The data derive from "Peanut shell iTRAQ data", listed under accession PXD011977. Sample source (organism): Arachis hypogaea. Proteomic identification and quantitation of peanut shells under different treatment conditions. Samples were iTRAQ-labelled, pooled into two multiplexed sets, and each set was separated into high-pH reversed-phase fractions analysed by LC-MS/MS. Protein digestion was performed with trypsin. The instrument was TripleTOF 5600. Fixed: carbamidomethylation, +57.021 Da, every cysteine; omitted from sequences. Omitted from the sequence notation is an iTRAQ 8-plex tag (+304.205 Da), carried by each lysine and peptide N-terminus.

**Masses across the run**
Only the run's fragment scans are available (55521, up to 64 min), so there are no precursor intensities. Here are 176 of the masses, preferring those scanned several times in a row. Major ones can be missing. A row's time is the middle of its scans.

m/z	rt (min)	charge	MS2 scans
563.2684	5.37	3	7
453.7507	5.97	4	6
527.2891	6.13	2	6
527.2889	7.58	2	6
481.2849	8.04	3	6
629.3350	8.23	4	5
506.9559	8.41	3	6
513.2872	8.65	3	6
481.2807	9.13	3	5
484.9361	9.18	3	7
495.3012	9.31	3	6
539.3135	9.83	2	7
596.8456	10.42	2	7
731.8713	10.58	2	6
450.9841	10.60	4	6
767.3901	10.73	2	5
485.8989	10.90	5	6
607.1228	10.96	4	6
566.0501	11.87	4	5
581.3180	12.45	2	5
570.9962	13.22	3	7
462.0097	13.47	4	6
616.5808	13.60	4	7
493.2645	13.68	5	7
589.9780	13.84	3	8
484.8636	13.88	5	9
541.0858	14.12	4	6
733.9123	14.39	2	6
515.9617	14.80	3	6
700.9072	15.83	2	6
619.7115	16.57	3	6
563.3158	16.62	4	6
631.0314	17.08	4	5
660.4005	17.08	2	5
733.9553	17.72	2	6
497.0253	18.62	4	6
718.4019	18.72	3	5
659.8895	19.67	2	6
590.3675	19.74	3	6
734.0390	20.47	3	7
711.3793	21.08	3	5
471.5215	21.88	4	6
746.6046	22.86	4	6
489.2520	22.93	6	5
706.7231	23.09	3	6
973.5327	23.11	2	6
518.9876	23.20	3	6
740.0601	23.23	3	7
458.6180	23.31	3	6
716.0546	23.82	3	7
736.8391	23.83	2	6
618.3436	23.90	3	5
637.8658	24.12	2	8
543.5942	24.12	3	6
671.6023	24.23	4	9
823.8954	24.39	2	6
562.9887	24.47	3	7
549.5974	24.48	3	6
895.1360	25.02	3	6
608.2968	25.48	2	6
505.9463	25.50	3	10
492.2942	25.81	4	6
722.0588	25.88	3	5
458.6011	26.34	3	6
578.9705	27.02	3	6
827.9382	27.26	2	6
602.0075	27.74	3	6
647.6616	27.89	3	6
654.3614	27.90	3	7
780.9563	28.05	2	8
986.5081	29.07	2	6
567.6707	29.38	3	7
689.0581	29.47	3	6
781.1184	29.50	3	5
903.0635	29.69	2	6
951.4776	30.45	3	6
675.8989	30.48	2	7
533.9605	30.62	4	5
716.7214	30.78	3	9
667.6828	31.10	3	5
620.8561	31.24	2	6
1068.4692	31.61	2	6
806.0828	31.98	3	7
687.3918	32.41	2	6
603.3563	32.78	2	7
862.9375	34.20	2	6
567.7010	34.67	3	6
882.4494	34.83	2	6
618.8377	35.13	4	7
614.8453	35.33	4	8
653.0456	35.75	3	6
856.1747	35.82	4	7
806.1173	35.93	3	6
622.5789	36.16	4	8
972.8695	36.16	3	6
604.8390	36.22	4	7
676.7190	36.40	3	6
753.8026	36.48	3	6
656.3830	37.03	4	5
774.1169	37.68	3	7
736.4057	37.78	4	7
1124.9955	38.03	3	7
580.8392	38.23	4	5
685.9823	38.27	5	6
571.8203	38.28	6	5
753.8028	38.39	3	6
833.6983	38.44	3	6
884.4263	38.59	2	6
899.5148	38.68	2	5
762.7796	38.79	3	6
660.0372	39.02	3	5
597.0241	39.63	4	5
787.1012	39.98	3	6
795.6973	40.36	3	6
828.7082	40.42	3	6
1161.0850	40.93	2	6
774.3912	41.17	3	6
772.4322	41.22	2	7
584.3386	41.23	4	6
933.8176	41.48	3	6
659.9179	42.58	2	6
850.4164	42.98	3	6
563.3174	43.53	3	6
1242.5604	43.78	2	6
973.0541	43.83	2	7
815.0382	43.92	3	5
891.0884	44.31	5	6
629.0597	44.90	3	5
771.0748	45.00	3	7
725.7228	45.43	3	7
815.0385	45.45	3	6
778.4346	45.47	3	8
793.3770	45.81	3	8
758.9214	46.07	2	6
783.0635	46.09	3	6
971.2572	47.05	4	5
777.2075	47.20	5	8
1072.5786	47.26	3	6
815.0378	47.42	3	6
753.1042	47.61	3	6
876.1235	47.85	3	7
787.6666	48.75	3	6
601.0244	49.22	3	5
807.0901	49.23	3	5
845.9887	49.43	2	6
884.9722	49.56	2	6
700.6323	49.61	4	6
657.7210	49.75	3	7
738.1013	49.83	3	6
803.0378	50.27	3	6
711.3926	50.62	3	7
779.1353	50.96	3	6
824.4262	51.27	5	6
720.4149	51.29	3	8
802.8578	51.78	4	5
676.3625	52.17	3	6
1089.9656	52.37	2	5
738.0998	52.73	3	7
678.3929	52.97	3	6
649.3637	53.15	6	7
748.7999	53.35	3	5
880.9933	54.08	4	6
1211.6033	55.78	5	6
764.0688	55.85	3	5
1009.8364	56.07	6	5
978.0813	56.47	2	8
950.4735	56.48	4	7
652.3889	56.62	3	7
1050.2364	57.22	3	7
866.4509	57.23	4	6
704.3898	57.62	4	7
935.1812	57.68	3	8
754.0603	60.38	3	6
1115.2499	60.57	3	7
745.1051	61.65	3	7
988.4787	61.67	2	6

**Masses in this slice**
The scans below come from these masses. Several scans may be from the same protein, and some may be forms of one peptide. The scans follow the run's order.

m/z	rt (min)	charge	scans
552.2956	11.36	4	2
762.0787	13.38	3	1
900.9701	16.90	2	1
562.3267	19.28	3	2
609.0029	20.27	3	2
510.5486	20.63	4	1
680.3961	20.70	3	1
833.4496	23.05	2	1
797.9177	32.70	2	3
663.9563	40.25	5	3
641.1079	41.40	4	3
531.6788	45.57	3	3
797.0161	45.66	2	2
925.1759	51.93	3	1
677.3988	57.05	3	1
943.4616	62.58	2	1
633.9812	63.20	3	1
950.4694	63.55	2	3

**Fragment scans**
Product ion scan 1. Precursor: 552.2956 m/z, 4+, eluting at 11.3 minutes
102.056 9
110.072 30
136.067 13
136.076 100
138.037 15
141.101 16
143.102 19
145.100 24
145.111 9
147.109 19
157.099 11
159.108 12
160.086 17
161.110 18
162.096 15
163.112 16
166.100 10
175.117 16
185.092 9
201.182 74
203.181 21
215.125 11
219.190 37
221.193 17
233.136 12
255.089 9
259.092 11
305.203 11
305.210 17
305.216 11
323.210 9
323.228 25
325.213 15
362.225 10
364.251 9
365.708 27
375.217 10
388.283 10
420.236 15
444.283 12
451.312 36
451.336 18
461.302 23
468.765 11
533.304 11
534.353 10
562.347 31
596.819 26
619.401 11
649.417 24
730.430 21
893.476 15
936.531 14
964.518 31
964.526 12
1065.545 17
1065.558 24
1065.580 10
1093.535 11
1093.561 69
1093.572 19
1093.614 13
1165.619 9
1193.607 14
Sequence: RPGDYAEVYSDPTK
Estimated confidence: high, 99%
Source protein: NAD-dependent epimerase/dehydratase domain-containing protein (Ahy_Scaffold6g107953, A0A444WP05)
Labelled peaks:
102.056: E immonium
136.076: Y immonium
305.210: cleaved tag
325.213: y3²⁺
365.708: b4²⁺
451.312: y1
534.353: y2-H2O
596.819: b8²⁺
649.417: y3
893.476: b5
964.518: b6
1065.558: a7
1093.561: b7

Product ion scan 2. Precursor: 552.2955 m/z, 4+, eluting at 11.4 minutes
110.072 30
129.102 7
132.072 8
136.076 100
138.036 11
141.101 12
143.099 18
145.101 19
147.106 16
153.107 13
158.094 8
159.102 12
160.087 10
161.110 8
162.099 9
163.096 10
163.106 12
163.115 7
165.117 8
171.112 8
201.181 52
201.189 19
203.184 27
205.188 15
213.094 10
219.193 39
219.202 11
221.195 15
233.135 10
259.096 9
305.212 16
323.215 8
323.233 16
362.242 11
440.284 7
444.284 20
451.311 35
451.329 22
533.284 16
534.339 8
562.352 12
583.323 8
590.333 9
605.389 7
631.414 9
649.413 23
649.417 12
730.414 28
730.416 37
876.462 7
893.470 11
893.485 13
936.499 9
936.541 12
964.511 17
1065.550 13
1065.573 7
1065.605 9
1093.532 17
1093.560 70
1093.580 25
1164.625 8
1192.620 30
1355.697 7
Same precursor as scan 1 and at about the same time. Recurring here: that scan's b5, b6, b7, y1 and y3.
Sequence: RPGDYAEVYSDPTK
Estimated confidence: high, 99%
Source protein: NAD-dependent epimerase/dehydratase domain-containing protein (Ahy_Scaffold6g107953, A0A444WP05)
Labelled peaks:
136.076: Y immonium
305.212: cleaved tag
451.311: y1
631.414: y3-H2O
649.417: y3
730.414: b4
876.462: b5-NH3
893.485: b5
964.511: b6
1093.560: b7
1164.625: a8
1192.620: b8
1355.697: b9

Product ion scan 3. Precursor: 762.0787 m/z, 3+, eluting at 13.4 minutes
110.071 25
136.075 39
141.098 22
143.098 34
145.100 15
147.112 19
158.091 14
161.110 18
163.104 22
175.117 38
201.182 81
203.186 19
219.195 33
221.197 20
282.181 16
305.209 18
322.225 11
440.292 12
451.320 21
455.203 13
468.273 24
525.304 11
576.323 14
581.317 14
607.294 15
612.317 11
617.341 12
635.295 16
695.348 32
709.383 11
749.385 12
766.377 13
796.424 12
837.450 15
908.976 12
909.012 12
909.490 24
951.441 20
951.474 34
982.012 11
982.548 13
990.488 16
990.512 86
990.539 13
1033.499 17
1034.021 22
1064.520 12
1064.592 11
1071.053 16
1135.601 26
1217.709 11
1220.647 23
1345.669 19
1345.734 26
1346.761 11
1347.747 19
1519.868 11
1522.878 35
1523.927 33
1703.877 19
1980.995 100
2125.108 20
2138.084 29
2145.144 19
Sequence: YGSGGGRPLALGQAGGVGYSR
Estimated confidence: fairly high, 90%
Source protein: Eukaryotic translation initiation factor 3 subunit C (Ahy_B05g078642, A0A444Z7Q6)
Labelled peaks:
136.075: Y immonium
158.091: y1-NH3
175.117: y1
282.181: int PLA
468.273: b1
525.304: b2
695.348: y7
766.377: y8
908.976: y20²⁺
951.474: y10
1135.601: y12
1220.647: b10
1345.734: y14

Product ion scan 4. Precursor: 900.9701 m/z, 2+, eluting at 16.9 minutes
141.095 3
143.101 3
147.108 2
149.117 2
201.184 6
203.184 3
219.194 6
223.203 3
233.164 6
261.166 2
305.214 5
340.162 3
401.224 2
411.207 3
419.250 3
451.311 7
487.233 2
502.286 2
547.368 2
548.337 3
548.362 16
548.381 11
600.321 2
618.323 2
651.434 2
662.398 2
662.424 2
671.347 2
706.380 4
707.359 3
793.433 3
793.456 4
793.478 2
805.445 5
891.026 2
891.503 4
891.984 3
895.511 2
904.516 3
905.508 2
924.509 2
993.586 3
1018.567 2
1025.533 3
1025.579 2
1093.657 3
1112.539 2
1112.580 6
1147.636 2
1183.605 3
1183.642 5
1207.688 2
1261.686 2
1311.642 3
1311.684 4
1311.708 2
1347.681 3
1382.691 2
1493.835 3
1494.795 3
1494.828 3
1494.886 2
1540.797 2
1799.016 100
Sequence: no peptide assigned

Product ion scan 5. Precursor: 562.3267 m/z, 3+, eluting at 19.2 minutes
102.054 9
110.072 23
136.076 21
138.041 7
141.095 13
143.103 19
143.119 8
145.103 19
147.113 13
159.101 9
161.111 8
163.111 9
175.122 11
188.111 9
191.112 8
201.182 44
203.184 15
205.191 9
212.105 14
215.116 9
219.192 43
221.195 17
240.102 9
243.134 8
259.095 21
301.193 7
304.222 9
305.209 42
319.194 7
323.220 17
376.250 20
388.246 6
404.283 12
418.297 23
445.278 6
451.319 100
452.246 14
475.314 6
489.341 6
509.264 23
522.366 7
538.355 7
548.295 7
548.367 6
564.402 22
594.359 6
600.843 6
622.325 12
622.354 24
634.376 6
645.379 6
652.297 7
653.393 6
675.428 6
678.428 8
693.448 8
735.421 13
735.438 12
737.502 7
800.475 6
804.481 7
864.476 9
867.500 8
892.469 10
Sequence: M[Oxidation]GIIEQELK
Estimated confidence: fairly high, 90%
Source protein: 40S ribosomal protein (Ahy_A10g047548, A0A444X8I3)
Labelled peaks:
102.054: E immonium
451.319: y1
452.246: b1
509.264: b2
564.402: y2
594.359: a3
622.354: b3
675.428: y3-H2O
693.448: y3
735.438: b4
804.481: y4-NH3
864.476: b5

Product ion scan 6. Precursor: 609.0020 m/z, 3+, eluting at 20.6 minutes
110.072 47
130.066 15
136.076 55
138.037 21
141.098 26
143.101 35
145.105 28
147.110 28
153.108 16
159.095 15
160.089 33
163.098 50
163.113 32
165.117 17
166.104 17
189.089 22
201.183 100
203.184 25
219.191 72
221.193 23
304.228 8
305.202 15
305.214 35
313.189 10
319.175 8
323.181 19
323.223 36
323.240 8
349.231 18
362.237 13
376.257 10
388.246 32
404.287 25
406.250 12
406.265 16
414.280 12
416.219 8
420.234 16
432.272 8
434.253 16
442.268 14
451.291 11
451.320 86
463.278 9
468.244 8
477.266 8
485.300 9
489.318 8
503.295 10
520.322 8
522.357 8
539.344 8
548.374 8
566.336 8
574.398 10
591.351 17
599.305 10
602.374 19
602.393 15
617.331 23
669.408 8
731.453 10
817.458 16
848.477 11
Sequence: TPVMSSTSLNALSGR
Estimated confidence: low, 55%
Source protein: Serine racemase (Ahy_A03g012545, A0A445DTL1), if the peptide is right
Labelled peaks:
160.089: y3²⁺
305.214: cleaved tag
319.175: y3
406.265: b1
485.300: b2-H2O
503.295: y5
602.374: b3
617.331: y6
817.458: y8

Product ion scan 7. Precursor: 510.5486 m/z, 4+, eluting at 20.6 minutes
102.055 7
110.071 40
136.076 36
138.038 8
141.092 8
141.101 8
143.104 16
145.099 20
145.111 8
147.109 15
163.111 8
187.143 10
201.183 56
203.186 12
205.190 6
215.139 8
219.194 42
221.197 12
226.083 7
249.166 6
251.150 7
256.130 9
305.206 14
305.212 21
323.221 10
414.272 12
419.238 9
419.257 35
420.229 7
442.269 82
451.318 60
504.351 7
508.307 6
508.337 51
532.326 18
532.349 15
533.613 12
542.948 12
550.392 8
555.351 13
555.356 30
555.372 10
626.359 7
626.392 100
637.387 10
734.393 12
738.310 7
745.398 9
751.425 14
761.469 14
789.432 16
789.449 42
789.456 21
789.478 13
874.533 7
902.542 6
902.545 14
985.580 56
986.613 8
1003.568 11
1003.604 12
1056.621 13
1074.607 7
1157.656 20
Sequence: HLAYLTATLNEGK
Estimated confidence: high, 99%
Source protein: Dolichyl-diphosphooligosaccharide--protein glycosyltransferase subunit 1 (Ahy_A07g034914, A0A445CDB6)
Labelled peaks:
102.055: E immonium
110.071: H immonium
136.076: Y immonium
187.143: int LT-CO
215.139: int LT
305.212: cleaved tag
414.272: a1
442.269: b1
451.318: y1
508.337: y2
555.356: b2
626.392: b3
637.387: y3
734.393: y4-NH3
751.425: y4
789.456: b4
902.542: b5
985.580: b6-H2O
1003.604: b6
1056.621: b7-H2O
1074.607: b7
1157.656: b8-H2O

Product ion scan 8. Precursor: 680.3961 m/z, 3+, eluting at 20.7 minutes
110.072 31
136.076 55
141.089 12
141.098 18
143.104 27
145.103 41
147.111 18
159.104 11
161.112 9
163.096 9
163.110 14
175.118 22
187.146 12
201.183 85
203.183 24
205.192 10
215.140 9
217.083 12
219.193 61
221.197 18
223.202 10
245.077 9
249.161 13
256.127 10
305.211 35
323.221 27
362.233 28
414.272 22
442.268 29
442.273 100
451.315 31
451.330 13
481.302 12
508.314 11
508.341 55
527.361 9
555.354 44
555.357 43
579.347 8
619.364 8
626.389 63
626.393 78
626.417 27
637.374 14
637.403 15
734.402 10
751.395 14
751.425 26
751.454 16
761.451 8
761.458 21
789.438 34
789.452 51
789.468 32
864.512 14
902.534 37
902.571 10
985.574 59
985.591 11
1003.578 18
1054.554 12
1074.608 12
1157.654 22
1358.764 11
The same neutral mass as scan 7, in a different charge state and at about the same time. Shared peaks include scan 7's b3, b4, b5, b7, y1, y2, y3 and y4.
Sequence: HLAYLTATLNEGK
Estimated confidence: high, 99%
Source protein: Dolichyl-diphosphooligosaccharide--protein glycosyltransferase subunit 1 (Ahy_A07g034914, A0A445CDB6)
Labelled peaks:
110.072: H immonium
136.076: Y immonium
187.146: int LT-CO
215.140: int LT
305.211: cleaved tag
414.272: a1
442.273: b1
451.315: y1
508.341: y2
527.361: a2
555.357: b2
619.364: y3-H2O
626.393: b3
637.374: y3
734.402: y4-NH3
751.425: y4
761.458: a4
789.452: b4
864.512: y5
902.534: b5
985.574: b6-H2O
1003.578: b6
1074.608: b7
1157.654: b8-H2O

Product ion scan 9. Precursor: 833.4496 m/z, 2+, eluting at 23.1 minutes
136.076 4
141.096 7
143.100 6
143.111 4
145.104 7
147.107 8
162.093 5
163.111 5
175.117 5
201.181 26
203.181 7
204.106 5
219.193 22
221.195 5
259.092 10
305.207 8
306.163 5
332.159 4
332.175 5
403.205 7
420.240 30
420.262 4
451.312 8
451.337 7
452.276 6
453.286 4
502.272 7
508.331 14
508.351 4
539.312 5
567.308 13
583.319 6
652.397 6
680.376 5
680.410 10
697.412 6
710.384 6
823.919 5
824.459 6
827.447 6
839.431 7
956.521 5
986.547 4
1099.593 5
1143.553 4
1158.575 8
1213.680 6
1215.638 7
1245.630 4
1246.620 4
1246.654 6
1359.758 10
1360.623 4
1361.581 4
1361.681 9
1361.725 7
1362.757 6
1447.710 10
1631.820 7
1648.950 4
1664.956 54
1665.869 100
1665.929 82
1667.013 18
Sequence: DFLFESDGK
Estimated confidence: high, 99%
Source protein: Dolichyl-diphosphooligosaccharide--protein glycosyltransferase subunit 1 (Ahy_A07g034914, A0A445CDB6)
Labelled peaks:
420.240: b1
451.312: y1
508.331: y2
539.312: a2
567.308: b2
652.397: a3
824.459: precursor-H2O²⁺
827.447: b4
839.431: y5
956.521: b5
1099.593: y7
1158.575: b7
1246.654: y8

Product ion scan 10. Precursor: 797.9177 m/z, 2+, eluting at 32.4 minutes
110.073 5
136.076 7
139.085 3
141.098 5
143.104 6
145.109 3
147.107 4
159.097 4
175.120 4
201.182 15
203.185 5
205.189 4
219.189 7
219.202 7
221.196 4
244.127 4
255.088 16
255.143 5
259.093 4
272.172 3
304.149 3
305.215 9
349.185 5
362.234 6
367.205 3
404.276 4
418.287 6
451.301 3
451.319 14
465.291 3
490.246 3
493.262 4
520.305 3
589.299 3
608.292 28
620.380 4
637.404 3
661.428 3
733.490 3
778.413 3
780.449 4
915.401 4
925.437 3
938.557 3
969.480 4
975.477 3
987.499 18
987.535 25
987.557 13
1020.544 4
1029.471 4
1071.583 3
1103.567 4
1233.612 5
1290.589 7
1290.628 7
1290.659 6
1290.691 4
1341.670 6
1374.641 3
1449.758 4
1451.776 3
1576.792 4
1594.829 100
Sequence: GMDPLSSIMSPR
Estimated confidence: fairly high, 90%
Source protein: Glutathione hydrolase (Ahy_A10g050122, A0A445B8M8)
Labelled peaks:
175.120: y1
255.143: y2-NH3
272.172: y2
305.215: cleaved tag
362.234: b1
490.246: y4
608.292: b3
987.535: y9
1233.612: y11
1594.829: precursor

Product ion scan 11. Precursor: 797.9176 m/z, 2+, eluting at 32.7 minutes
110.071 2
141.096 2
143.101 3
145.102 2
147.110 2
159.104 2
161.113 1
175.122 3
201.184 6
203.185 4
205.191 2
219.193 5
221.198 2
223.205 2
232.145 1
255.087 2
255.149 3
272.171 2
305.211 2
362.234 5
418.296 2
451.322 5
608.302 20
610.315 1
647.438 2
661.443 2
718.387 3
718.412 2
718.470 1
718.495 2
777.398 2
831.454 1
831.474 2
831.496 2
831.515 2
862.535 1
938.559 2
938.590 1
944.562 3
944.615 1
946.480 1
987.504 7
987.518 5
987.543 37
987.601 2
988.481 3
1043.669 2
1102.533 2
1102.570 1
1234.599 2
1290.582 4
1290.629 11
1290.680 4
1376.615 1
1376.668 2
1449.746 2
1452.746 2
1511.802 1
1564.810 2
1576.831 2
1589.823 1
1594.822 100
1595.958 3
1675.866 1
The same precursor as scan 10 and at about the same time. Shared peaks include that scan's b1, b3, y1, y2 and y9.
Sequence: GMDPLSSIMSPR
Estimated confidence: fairly high, 90%
Source protein: Glutathione hydrolase (Ahy_A10g050122, A0A445B8M8)
Labelled peaks:
175.122: y1
255.149: y2-NH3
272.171: y2
305.211: cleaved tag
362.234: b1
608.302: b3
777.398: y7
987.518: y9
1102.570: y10
1594.822: precursor

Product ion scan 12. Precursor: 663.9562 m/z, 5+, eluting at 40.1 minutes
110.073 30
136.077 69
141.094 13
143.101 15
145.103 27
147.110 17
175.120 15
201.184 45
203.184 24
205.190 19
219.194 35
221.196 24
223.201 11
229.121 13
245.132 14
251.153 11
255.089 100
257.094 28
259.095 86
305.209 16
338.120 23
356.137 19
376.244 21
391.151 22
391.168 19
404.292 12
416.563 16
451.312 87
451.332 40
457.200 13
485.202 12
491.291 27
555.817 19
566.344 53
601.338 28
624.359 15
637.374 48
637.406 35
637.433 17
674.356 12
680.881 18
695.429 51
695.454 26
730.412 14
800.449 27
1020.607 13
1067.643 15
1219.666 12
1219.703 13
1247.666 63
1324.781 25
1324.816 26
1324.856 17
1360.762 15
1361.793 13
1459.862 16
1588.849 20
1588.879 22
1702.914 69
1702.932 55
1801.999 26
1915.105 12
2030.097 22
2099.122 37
Sequence: KEDEHLVENVLDSAAQEYADK
Estimated confidence: high, 99%
Source protein: V-type proton ATPase subunit E (Ahy_A03g012779, A0A445DU44)
Labelled peaks:
110.073: H immonium
136.077: Y immonium
305.209: cleaved tag
416.563: b5³⁺
451.312: y1
491.291: b3²⁺
555.817: b4²⁺
566.344: y2
601.338: b10³⁺
637.374: y3
680.881: b6²⁺
730.412: b7²⁺
800.449: y4
1247.666: b5
1360.762: b6
1459.862: b7
1588.879: b8
1702.914: b9
1801.999: b10
1915.105: b11
2030.097: b12
2099.122: b13-H2O

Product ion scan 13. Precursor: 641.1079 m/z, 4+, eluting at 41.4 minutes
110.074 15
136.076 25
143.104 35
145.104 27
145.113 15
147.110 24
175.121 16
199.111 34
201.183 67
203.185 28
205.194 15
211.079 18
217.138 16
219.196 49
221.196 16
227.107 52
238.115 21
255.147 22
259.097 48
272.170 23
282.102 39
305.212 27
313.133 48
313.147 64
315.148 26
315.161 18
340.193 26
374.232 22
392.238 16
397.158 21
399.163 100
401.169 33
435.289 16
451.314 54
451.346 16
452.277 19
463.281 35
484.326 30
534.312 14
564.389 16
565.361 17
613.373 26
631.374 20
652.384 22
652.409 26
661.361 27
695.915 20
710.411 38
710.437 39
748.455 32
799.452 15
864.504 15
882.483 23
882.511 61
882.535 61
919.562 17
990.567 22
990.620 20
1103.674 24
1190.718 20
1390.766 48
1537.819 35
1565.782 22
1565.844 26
Sequence: GFEDTRIPTPFIATPELVPR with an M+1 precursor
Estimated confidence: fairly high, 90%
Source protein: Eukaryotic translation initiation factor 3 subunit C (Ahy_B05g078642, A0A444Z7Q6)
Labelled peaks:
175.121: y1
255.147: y2-NH3
272.170: y2
305.212: cleaved tag
484.326: y4
613.373: y5
661.361: b9²⁺
710.411: y6
864.504: y8-H2O
882.511: y8
1565.844: b11

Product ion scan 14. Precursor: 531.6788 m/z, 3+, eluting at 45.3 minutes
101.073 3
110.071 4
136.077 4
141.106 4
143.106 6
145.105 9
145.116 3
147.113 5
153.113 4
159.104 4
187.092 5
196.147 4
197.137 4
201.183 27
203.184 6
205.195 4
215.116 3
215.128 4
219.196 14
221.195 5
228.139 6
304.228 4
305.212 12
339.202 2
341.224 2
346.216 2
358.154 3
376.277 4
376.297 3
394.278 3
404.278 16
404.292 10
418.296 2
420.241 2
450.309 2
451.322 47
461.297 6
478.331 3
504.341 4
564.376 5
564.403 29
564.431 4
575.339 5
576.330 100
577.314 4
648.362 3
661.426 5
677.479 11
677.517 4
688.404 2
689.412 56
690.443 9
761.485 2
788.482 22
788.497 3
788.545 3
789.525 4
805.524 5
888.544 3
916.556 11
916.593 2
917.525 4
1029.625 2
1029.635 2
Sequence: VGDIVQLLK
Estimated confidence: high, 99%
Source protein: Small ribosomal subunit protein uS17c (Ahy_B06g080577, A0A444YIH7)
Labelled peaks:
305.212: cleaved tag
404.278: b1
451.322: y1
461.297: b2
564.403: y2
576.330: b3
677.479: y3
689.412: b4
788.482: b5
888.544: a6
916.556: b6
1029.625: b7

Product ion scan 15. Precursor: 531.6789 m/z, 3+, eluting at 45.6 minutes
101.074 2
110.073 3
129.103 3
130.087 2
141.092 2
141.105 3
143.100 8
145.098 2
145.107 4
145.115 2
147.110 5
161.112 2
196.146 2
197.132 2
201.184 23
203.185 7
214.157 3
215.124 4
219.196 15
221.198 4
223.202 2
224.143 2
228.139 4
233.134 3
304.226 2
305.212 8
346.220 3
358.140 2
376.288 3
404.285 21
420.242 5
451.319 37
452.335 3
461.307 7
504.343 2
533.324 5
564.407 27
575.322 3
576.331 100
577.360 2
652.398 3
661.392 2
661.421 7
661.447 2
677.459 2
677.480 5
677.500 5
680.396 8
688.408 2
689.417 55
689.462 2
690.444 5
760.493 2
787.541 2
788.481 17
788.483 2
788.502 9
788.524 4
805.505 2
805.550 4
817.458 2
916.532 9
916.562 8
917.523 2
Same precursor as scan 14 and at about the same time. Recurring here: that scan's b1, b2, b3, b4, b5, y1, y2 and y3.
Sequence: VGDIVQLLK
Estimated confidence: high, 99%
Source protein: Small ribosomal subunit protein uS17c (Ahy_B06g080577, A0A444YIH7)
Labelled peaks:
305.212: cleaved tag
376.288: a1
404.285: b1
451.319: y1
461.307: b2
564.407: y2
576.331: b3
661.421: a4
677.480: y3
689.417: b4
760.493: a5
787.541: y4-H2O
788.483: b5
788.524: y4-NH3
805.550: y4
916.532: b6

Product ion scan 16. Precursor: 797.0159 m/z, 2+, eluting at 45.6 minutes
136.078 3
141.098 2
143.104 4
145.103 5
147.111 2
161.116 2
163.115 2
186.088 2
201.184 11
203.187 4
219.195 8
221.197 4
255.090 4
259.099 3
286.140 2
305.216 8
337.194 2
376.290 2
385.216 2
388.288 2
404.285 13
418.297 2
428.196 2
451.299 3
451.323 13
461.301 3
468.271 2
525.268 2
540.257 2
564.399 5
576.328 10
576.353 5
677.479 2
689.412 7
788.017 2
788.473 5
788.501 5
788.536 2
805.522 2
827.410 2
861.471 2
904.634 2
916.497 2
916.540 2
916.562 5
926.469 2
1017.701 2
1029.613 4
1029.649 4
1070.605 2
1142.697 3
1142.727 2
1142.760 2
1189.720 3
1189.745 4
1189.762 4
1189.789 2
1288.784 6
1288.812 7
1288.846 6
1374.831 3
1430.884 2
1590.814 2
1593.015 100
Same neutral mass as scan 15, in a different charge state and at about the same time. Shared peaks include that scan's b2, b3, b4, b5, b6, y1, y2 and y3.
Sequence: VGDIVQLLK
Estimated confidence: high, 99%
Source protein: Small ribosomal subunit protein uS17c (Ahy_B06g080577, A0A444YIH7)
Labelled peaks:
286.140: int GDI
376.290: a1
404.285: b1
451.323: y1
461.301: b2
564.399: y2
576.328: b3
677.479: y3
689.412: b4
788.017: precursor-H2O²⁺
788.473: b5
788.501: precursor-NH3²⁺
916.540: b6
1017.701: y6
1029.613: b7
1142.697: b8
1189.745: y8
1593.015: precursor

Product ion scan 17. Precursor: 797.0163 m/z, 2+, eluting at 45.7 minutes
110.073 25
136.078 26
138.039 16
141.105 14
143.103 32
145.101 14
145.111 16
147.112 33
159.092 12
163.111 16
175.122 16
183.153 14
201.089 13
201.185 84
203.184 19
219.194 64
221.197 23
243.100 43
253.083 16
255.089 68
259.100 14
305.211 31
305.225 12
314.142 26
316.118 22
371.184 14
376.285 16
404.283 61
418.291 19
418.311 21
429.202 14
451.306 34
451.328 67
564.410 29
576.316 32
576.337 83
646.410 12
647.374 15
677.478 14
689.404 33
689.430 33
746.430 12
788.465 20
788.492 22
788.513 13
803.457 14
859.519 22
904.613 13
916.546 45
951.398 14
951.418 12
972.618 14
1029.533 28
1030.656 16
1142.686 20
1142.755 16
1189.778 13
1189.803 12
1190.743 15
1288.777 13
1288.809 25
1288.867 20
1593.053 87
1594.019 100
Same precursor as scan 16 and at about the same time. Shared peaks include that scan's b1, b3, b4, b5, b6, b8, y2 and y3.
Sequence: VGDIVQLLK
Estimated confidence: high, 99%
Source protein: Small ribosomal subunit protein uS17c (Ahy_B06g080577, A0A444YIH7)
Labelled peaks:
376.285: a1
404.283: b1
564.410: y2
576.337: b3
677.478: y3
689.404: b4
788.492: b5
788.513: y4-NH3
904.613: y5
916.546: b6
1142.686: b8

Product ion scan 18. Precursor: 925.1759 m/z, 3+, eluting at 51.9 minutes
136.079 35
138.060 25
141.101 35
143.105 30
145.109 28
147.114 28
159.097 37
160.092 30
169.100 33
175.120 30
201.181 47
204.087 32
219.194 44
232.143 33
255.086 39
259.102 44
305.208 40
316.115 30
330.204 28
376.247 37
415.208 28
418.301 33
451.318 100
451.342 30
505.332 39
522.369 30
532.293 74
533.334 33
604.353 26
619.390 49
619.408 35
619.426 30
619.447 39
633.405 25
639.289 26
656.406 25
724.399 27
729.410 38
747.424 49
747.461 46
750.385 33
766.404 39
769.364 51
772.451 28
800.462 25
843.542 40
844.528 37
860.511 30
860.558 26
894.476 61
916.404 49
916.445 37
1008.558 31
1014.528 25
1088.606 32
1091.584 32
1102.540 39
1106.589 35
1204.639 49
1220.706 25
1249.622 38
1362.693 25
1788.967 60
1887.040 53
Sequence: no confident match

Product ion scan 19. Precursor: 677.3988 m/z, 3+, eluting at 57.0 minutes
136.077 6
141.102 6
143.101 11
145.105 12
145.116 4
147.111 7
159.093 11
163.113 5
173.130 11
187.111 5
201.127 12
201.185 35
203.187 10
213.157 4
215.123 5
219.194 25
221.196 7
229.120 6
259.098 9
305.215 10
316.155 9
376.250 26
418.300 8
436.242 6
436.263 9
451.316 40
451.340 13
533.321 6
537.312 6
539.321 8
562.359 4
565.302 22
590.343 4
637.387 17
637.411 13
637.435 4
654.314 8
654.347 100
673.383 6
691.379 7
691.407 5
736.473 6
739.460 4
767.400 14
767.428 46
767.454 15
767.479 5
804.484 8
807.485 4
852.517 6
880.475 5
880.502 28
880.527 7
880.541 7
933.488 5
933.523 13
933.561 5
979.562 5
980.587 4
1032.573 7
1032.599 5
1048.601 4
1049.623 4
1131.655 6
Sequence: AYDIIVSLDVWK
Estimated confidence: high, 99%
Source protein: Eukaryotic translation initiation factor 3 subunit C (Ahy_B05g078642, A0A444Z7Q6)
Labelled peaks:
136.077: Y immonium
159.093: W immonium
229.120: int DI
305.215: cleaved tag
376.250: b1
451.316: y1
539.321: b2
637.387: y2
654.347: b3
736.473: y3
767.428: b4
852.517: a5
880.502: b5
979.562: b6
1048.601: b7-H2O

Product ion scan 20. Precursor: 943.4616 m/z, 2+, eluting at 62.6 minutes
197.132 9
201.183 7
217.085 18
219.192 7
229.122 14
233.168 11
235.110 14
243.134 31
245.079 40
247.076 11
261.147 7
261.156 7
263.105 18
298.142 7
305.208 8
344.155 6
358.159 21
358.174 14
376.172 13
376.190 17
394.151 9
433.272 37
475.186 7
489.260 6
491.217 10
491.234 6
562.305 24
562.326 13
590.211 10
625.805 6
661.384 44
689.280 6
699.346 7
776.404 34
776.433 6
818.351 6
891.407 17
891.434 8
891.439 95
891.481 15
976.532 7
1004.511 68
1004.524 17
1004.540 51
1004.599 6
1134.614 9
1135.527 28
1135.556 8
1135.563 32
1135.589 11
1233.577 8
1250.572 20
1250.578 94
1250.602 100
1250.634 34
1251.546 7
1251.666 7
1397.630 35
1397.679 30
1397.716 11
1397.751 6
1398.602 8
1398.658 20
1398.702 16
Sequence: QEVDDLMDFIDEI
Estimated confidence: high, 99%
Source protein: Dolichyl-diphosphooligosaccharide--protein glycosyltransferase subunit 1 (Ahy_A07g034914, A0A445CDB6)
Labelled peaks:
243.134: y2-H2O
261.147: y2
358.159: y3-H2O
376.172: y3
376.190: int DFI
433.272: b1
475.186: int DDLM
489.260: y4
491.217: int DFID
562.305: b2
661.384: b3
776.404: b4
891.434: b5
976.532: a6
1004.524: b6
1135.563: b7
1233.577: b8-NH3
1250.578: b8
1397.679: b9

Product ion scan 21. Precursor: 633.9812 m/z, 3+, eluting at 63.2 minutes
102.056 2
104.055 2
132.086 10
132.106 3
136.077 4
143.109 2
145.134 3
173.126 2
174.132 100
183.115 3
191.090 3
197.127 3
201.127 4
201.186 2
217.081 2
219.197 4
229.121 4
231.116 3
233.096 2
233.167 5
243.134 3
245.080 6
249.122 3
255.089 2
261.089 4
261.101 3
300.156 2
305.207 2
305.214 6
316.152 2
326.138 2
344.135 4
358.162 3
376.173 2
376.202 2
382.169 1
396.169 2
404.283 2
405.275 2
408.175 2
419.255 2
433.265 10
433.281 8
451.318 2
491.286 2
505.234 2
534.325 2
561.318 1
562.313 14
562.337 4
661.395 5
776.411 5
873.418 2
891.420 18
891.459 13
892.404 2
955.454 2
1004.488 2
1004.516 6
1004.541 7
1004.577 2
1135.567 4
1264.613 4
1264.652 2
Sequence: QEVDDLMEFIDEI
Estimated confidence: high, 99%
Source protein: a variant or close relative of Dolichyl-diphosphooligosaccharide--protein glycosyltransferase subunit 1 (Ahy_A07g034914, A0A445CDB6)
Labelled peaks:
102.056: E immonium
104.055: M immonium
243.134: y2-H2O
305.214: cleaved tag
358.162: y3-H2O
376.173: y3
405.275: a1
433.265: b1
505.234: int EFID
534.325: a2
562.313: b2
661.395: b3
776.411: b4
873.418: b5-H2O
891.420: b5
1004.516: b6
1135.567: b7
1264.613: b8

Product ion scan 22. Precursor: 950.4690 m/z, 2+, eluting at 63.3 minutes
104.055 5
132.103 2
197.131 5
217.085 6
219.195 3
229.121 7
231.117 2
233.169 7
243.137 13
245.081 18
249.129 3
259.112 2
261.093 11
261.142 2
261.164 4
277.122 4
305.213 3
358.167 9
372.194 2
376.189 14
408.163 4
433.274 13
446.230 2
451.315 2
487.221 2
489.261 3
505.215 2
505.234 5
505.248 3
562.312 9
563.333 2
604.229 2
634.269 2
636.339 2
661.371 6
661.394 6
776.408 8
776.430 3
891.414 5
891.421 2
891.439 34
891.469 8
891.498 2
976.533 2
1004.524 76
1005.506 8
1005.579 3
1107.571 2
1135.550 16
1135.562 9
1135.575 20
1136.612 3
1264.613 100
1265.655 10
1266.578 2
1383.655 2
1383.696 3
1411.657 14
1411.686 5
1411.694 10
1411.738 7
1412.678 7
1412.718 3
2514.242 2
Same neutral mass as scan 21, at another charge and at about the same time. The peaks in common include scan 21's b1, b2, b4, b5, b6, b7 and b8.
Sequence: QEVDDLMEFIDEI
Estimated confidence: high, 99%
Source protein: a variant or close relative of Dolichyl-diphosphooligosaccharide--protein glycosyltransferase subunit 1 (Ahy_A07g034914, A0A445CDB6)
Labelled peaks:
104.055: M immonium
132.103: y1
229.121: int EV
243.137: y2-H2O
261.093: int ME
261.142: y2
305.213: cleaved tag
358.167: y3-H2O
376.189: int FID
408.163: int MEF
433.274: b1
489.261: y4
505.234: int EFID
562.312: b2
661.371: b3
776.408: b4
891.439: b5
976.533: a6
1004.524: b6
1107.571: a7
1135.562: b7
1264.613: b8
1411.657: b9

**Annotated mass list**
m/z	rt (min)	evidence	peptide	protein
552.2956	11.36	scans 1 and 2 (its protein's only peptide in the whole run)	RPGDYAEVYSDPTK	NAD-dependent epimerase/dehydratase domain-containing protein (A0A444WP05) (rests on one peptide)
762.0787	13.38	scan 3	YGSGGGRPLALGQAGGVGYSR	Eukaryotic translation initiation factor 3 subunit C (A0A444Z7Q6)
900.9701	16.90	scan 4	unknown	-
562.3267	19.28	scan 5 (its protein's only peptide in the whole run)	M[Oxidation]GIIEQELK	40S ribosomal protein (A0A444X8I3) (rests on one peptide)
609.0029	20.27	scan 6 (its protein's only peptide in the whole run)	TPVMSSTSLNALSGR (uncertain)	Serine racemase (A0A445DTL1), if the peptide is right (rests on one peptide)
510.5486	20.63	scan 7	HLAYLTATLNEGK	Dolichyl-diphosphooligosaccharide--protein glycosyltransferase subunit 1 (A0A445CDB6)
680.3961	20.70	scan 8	HLAYLTATLNEGK	Dolichyl-diphosphooligosaccharide--protein glycosyltransferase subunit 1 (A0A445CDB6)
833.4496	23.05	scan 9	DFLFESDGK	Dolichyl-diphosphooligosaccharide--protein glycosyltransferase subunit 1 (A0A445CDB6)
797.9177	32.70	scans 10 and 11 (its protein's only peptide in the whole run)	GMDPLSSIMSPR	Glutathione hydrolase (A0A445B8M8) (rests on one peptide)
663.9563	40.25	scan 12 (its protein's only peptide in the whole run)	KEDEHLVENVLDSAAQEYADK	V-type proton ATPase subunit E (A0A445DU44) (rests on one peptide)
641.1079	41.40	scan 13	GFEDTRIPTPFIATPELVPR with an M+1 precursor	Eukaryotic translation initiation factor 3 subunit C (A0A444Z7Q6)
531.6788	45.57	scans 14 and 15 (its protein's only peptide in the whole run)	VGDIVQLLK	Small ribosomal subunit protein uS17c (A0A444YIH7) (rests on one peptide)
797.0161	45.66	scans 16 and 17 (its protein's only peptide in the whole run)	VGDIVQLLK	Small ribosomal subunit protein uS17c (A0A444YIH7) (rests on one peptide)
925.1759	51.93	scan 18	unknown	-
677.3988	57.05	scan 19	AYDIIVSLDVWK	Eukaryotic translation initiation factor 3 subunit C (A0A444Z7Q6)
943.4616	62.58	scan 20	QEVDDLMDFIDEI	Dolichyl-diphosphooligosaccharide--protein glycosyltransferase subunit 1 (A0A445CDB6)
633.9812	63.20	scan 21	QEVDDLMEFIDEI	a variant or close relative of Dolichyl-diphosphooligosaccharide--protein glycosyltransferase subunit 1 (A0A445CDB6)
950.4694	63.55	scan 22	QEVDDLMEFIDEI	a variant or close relative of Dolichyl-diphosphooligosaccharide--protein glycosyltransferase subunit 1 (A0A445CDB6)

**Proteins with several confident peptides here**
- Scans 3, 13 and 19: 3 peptides of Eukaryotic translation initiation factor 3 subunit C (Ahy_B05g078642, A0A444Z7Q6). These scans cover residues 463-482, 697-708 and 865-885 of its 931 residues.
- Scans 7, 8, 9, 20, 21 and 22: 4 peptides of Dolichyl-diphosphooligosaccharide--protein glycosyltransferase subunit 1 (Ahy_A07g034914, A0A445CDB6) or of its close relatives.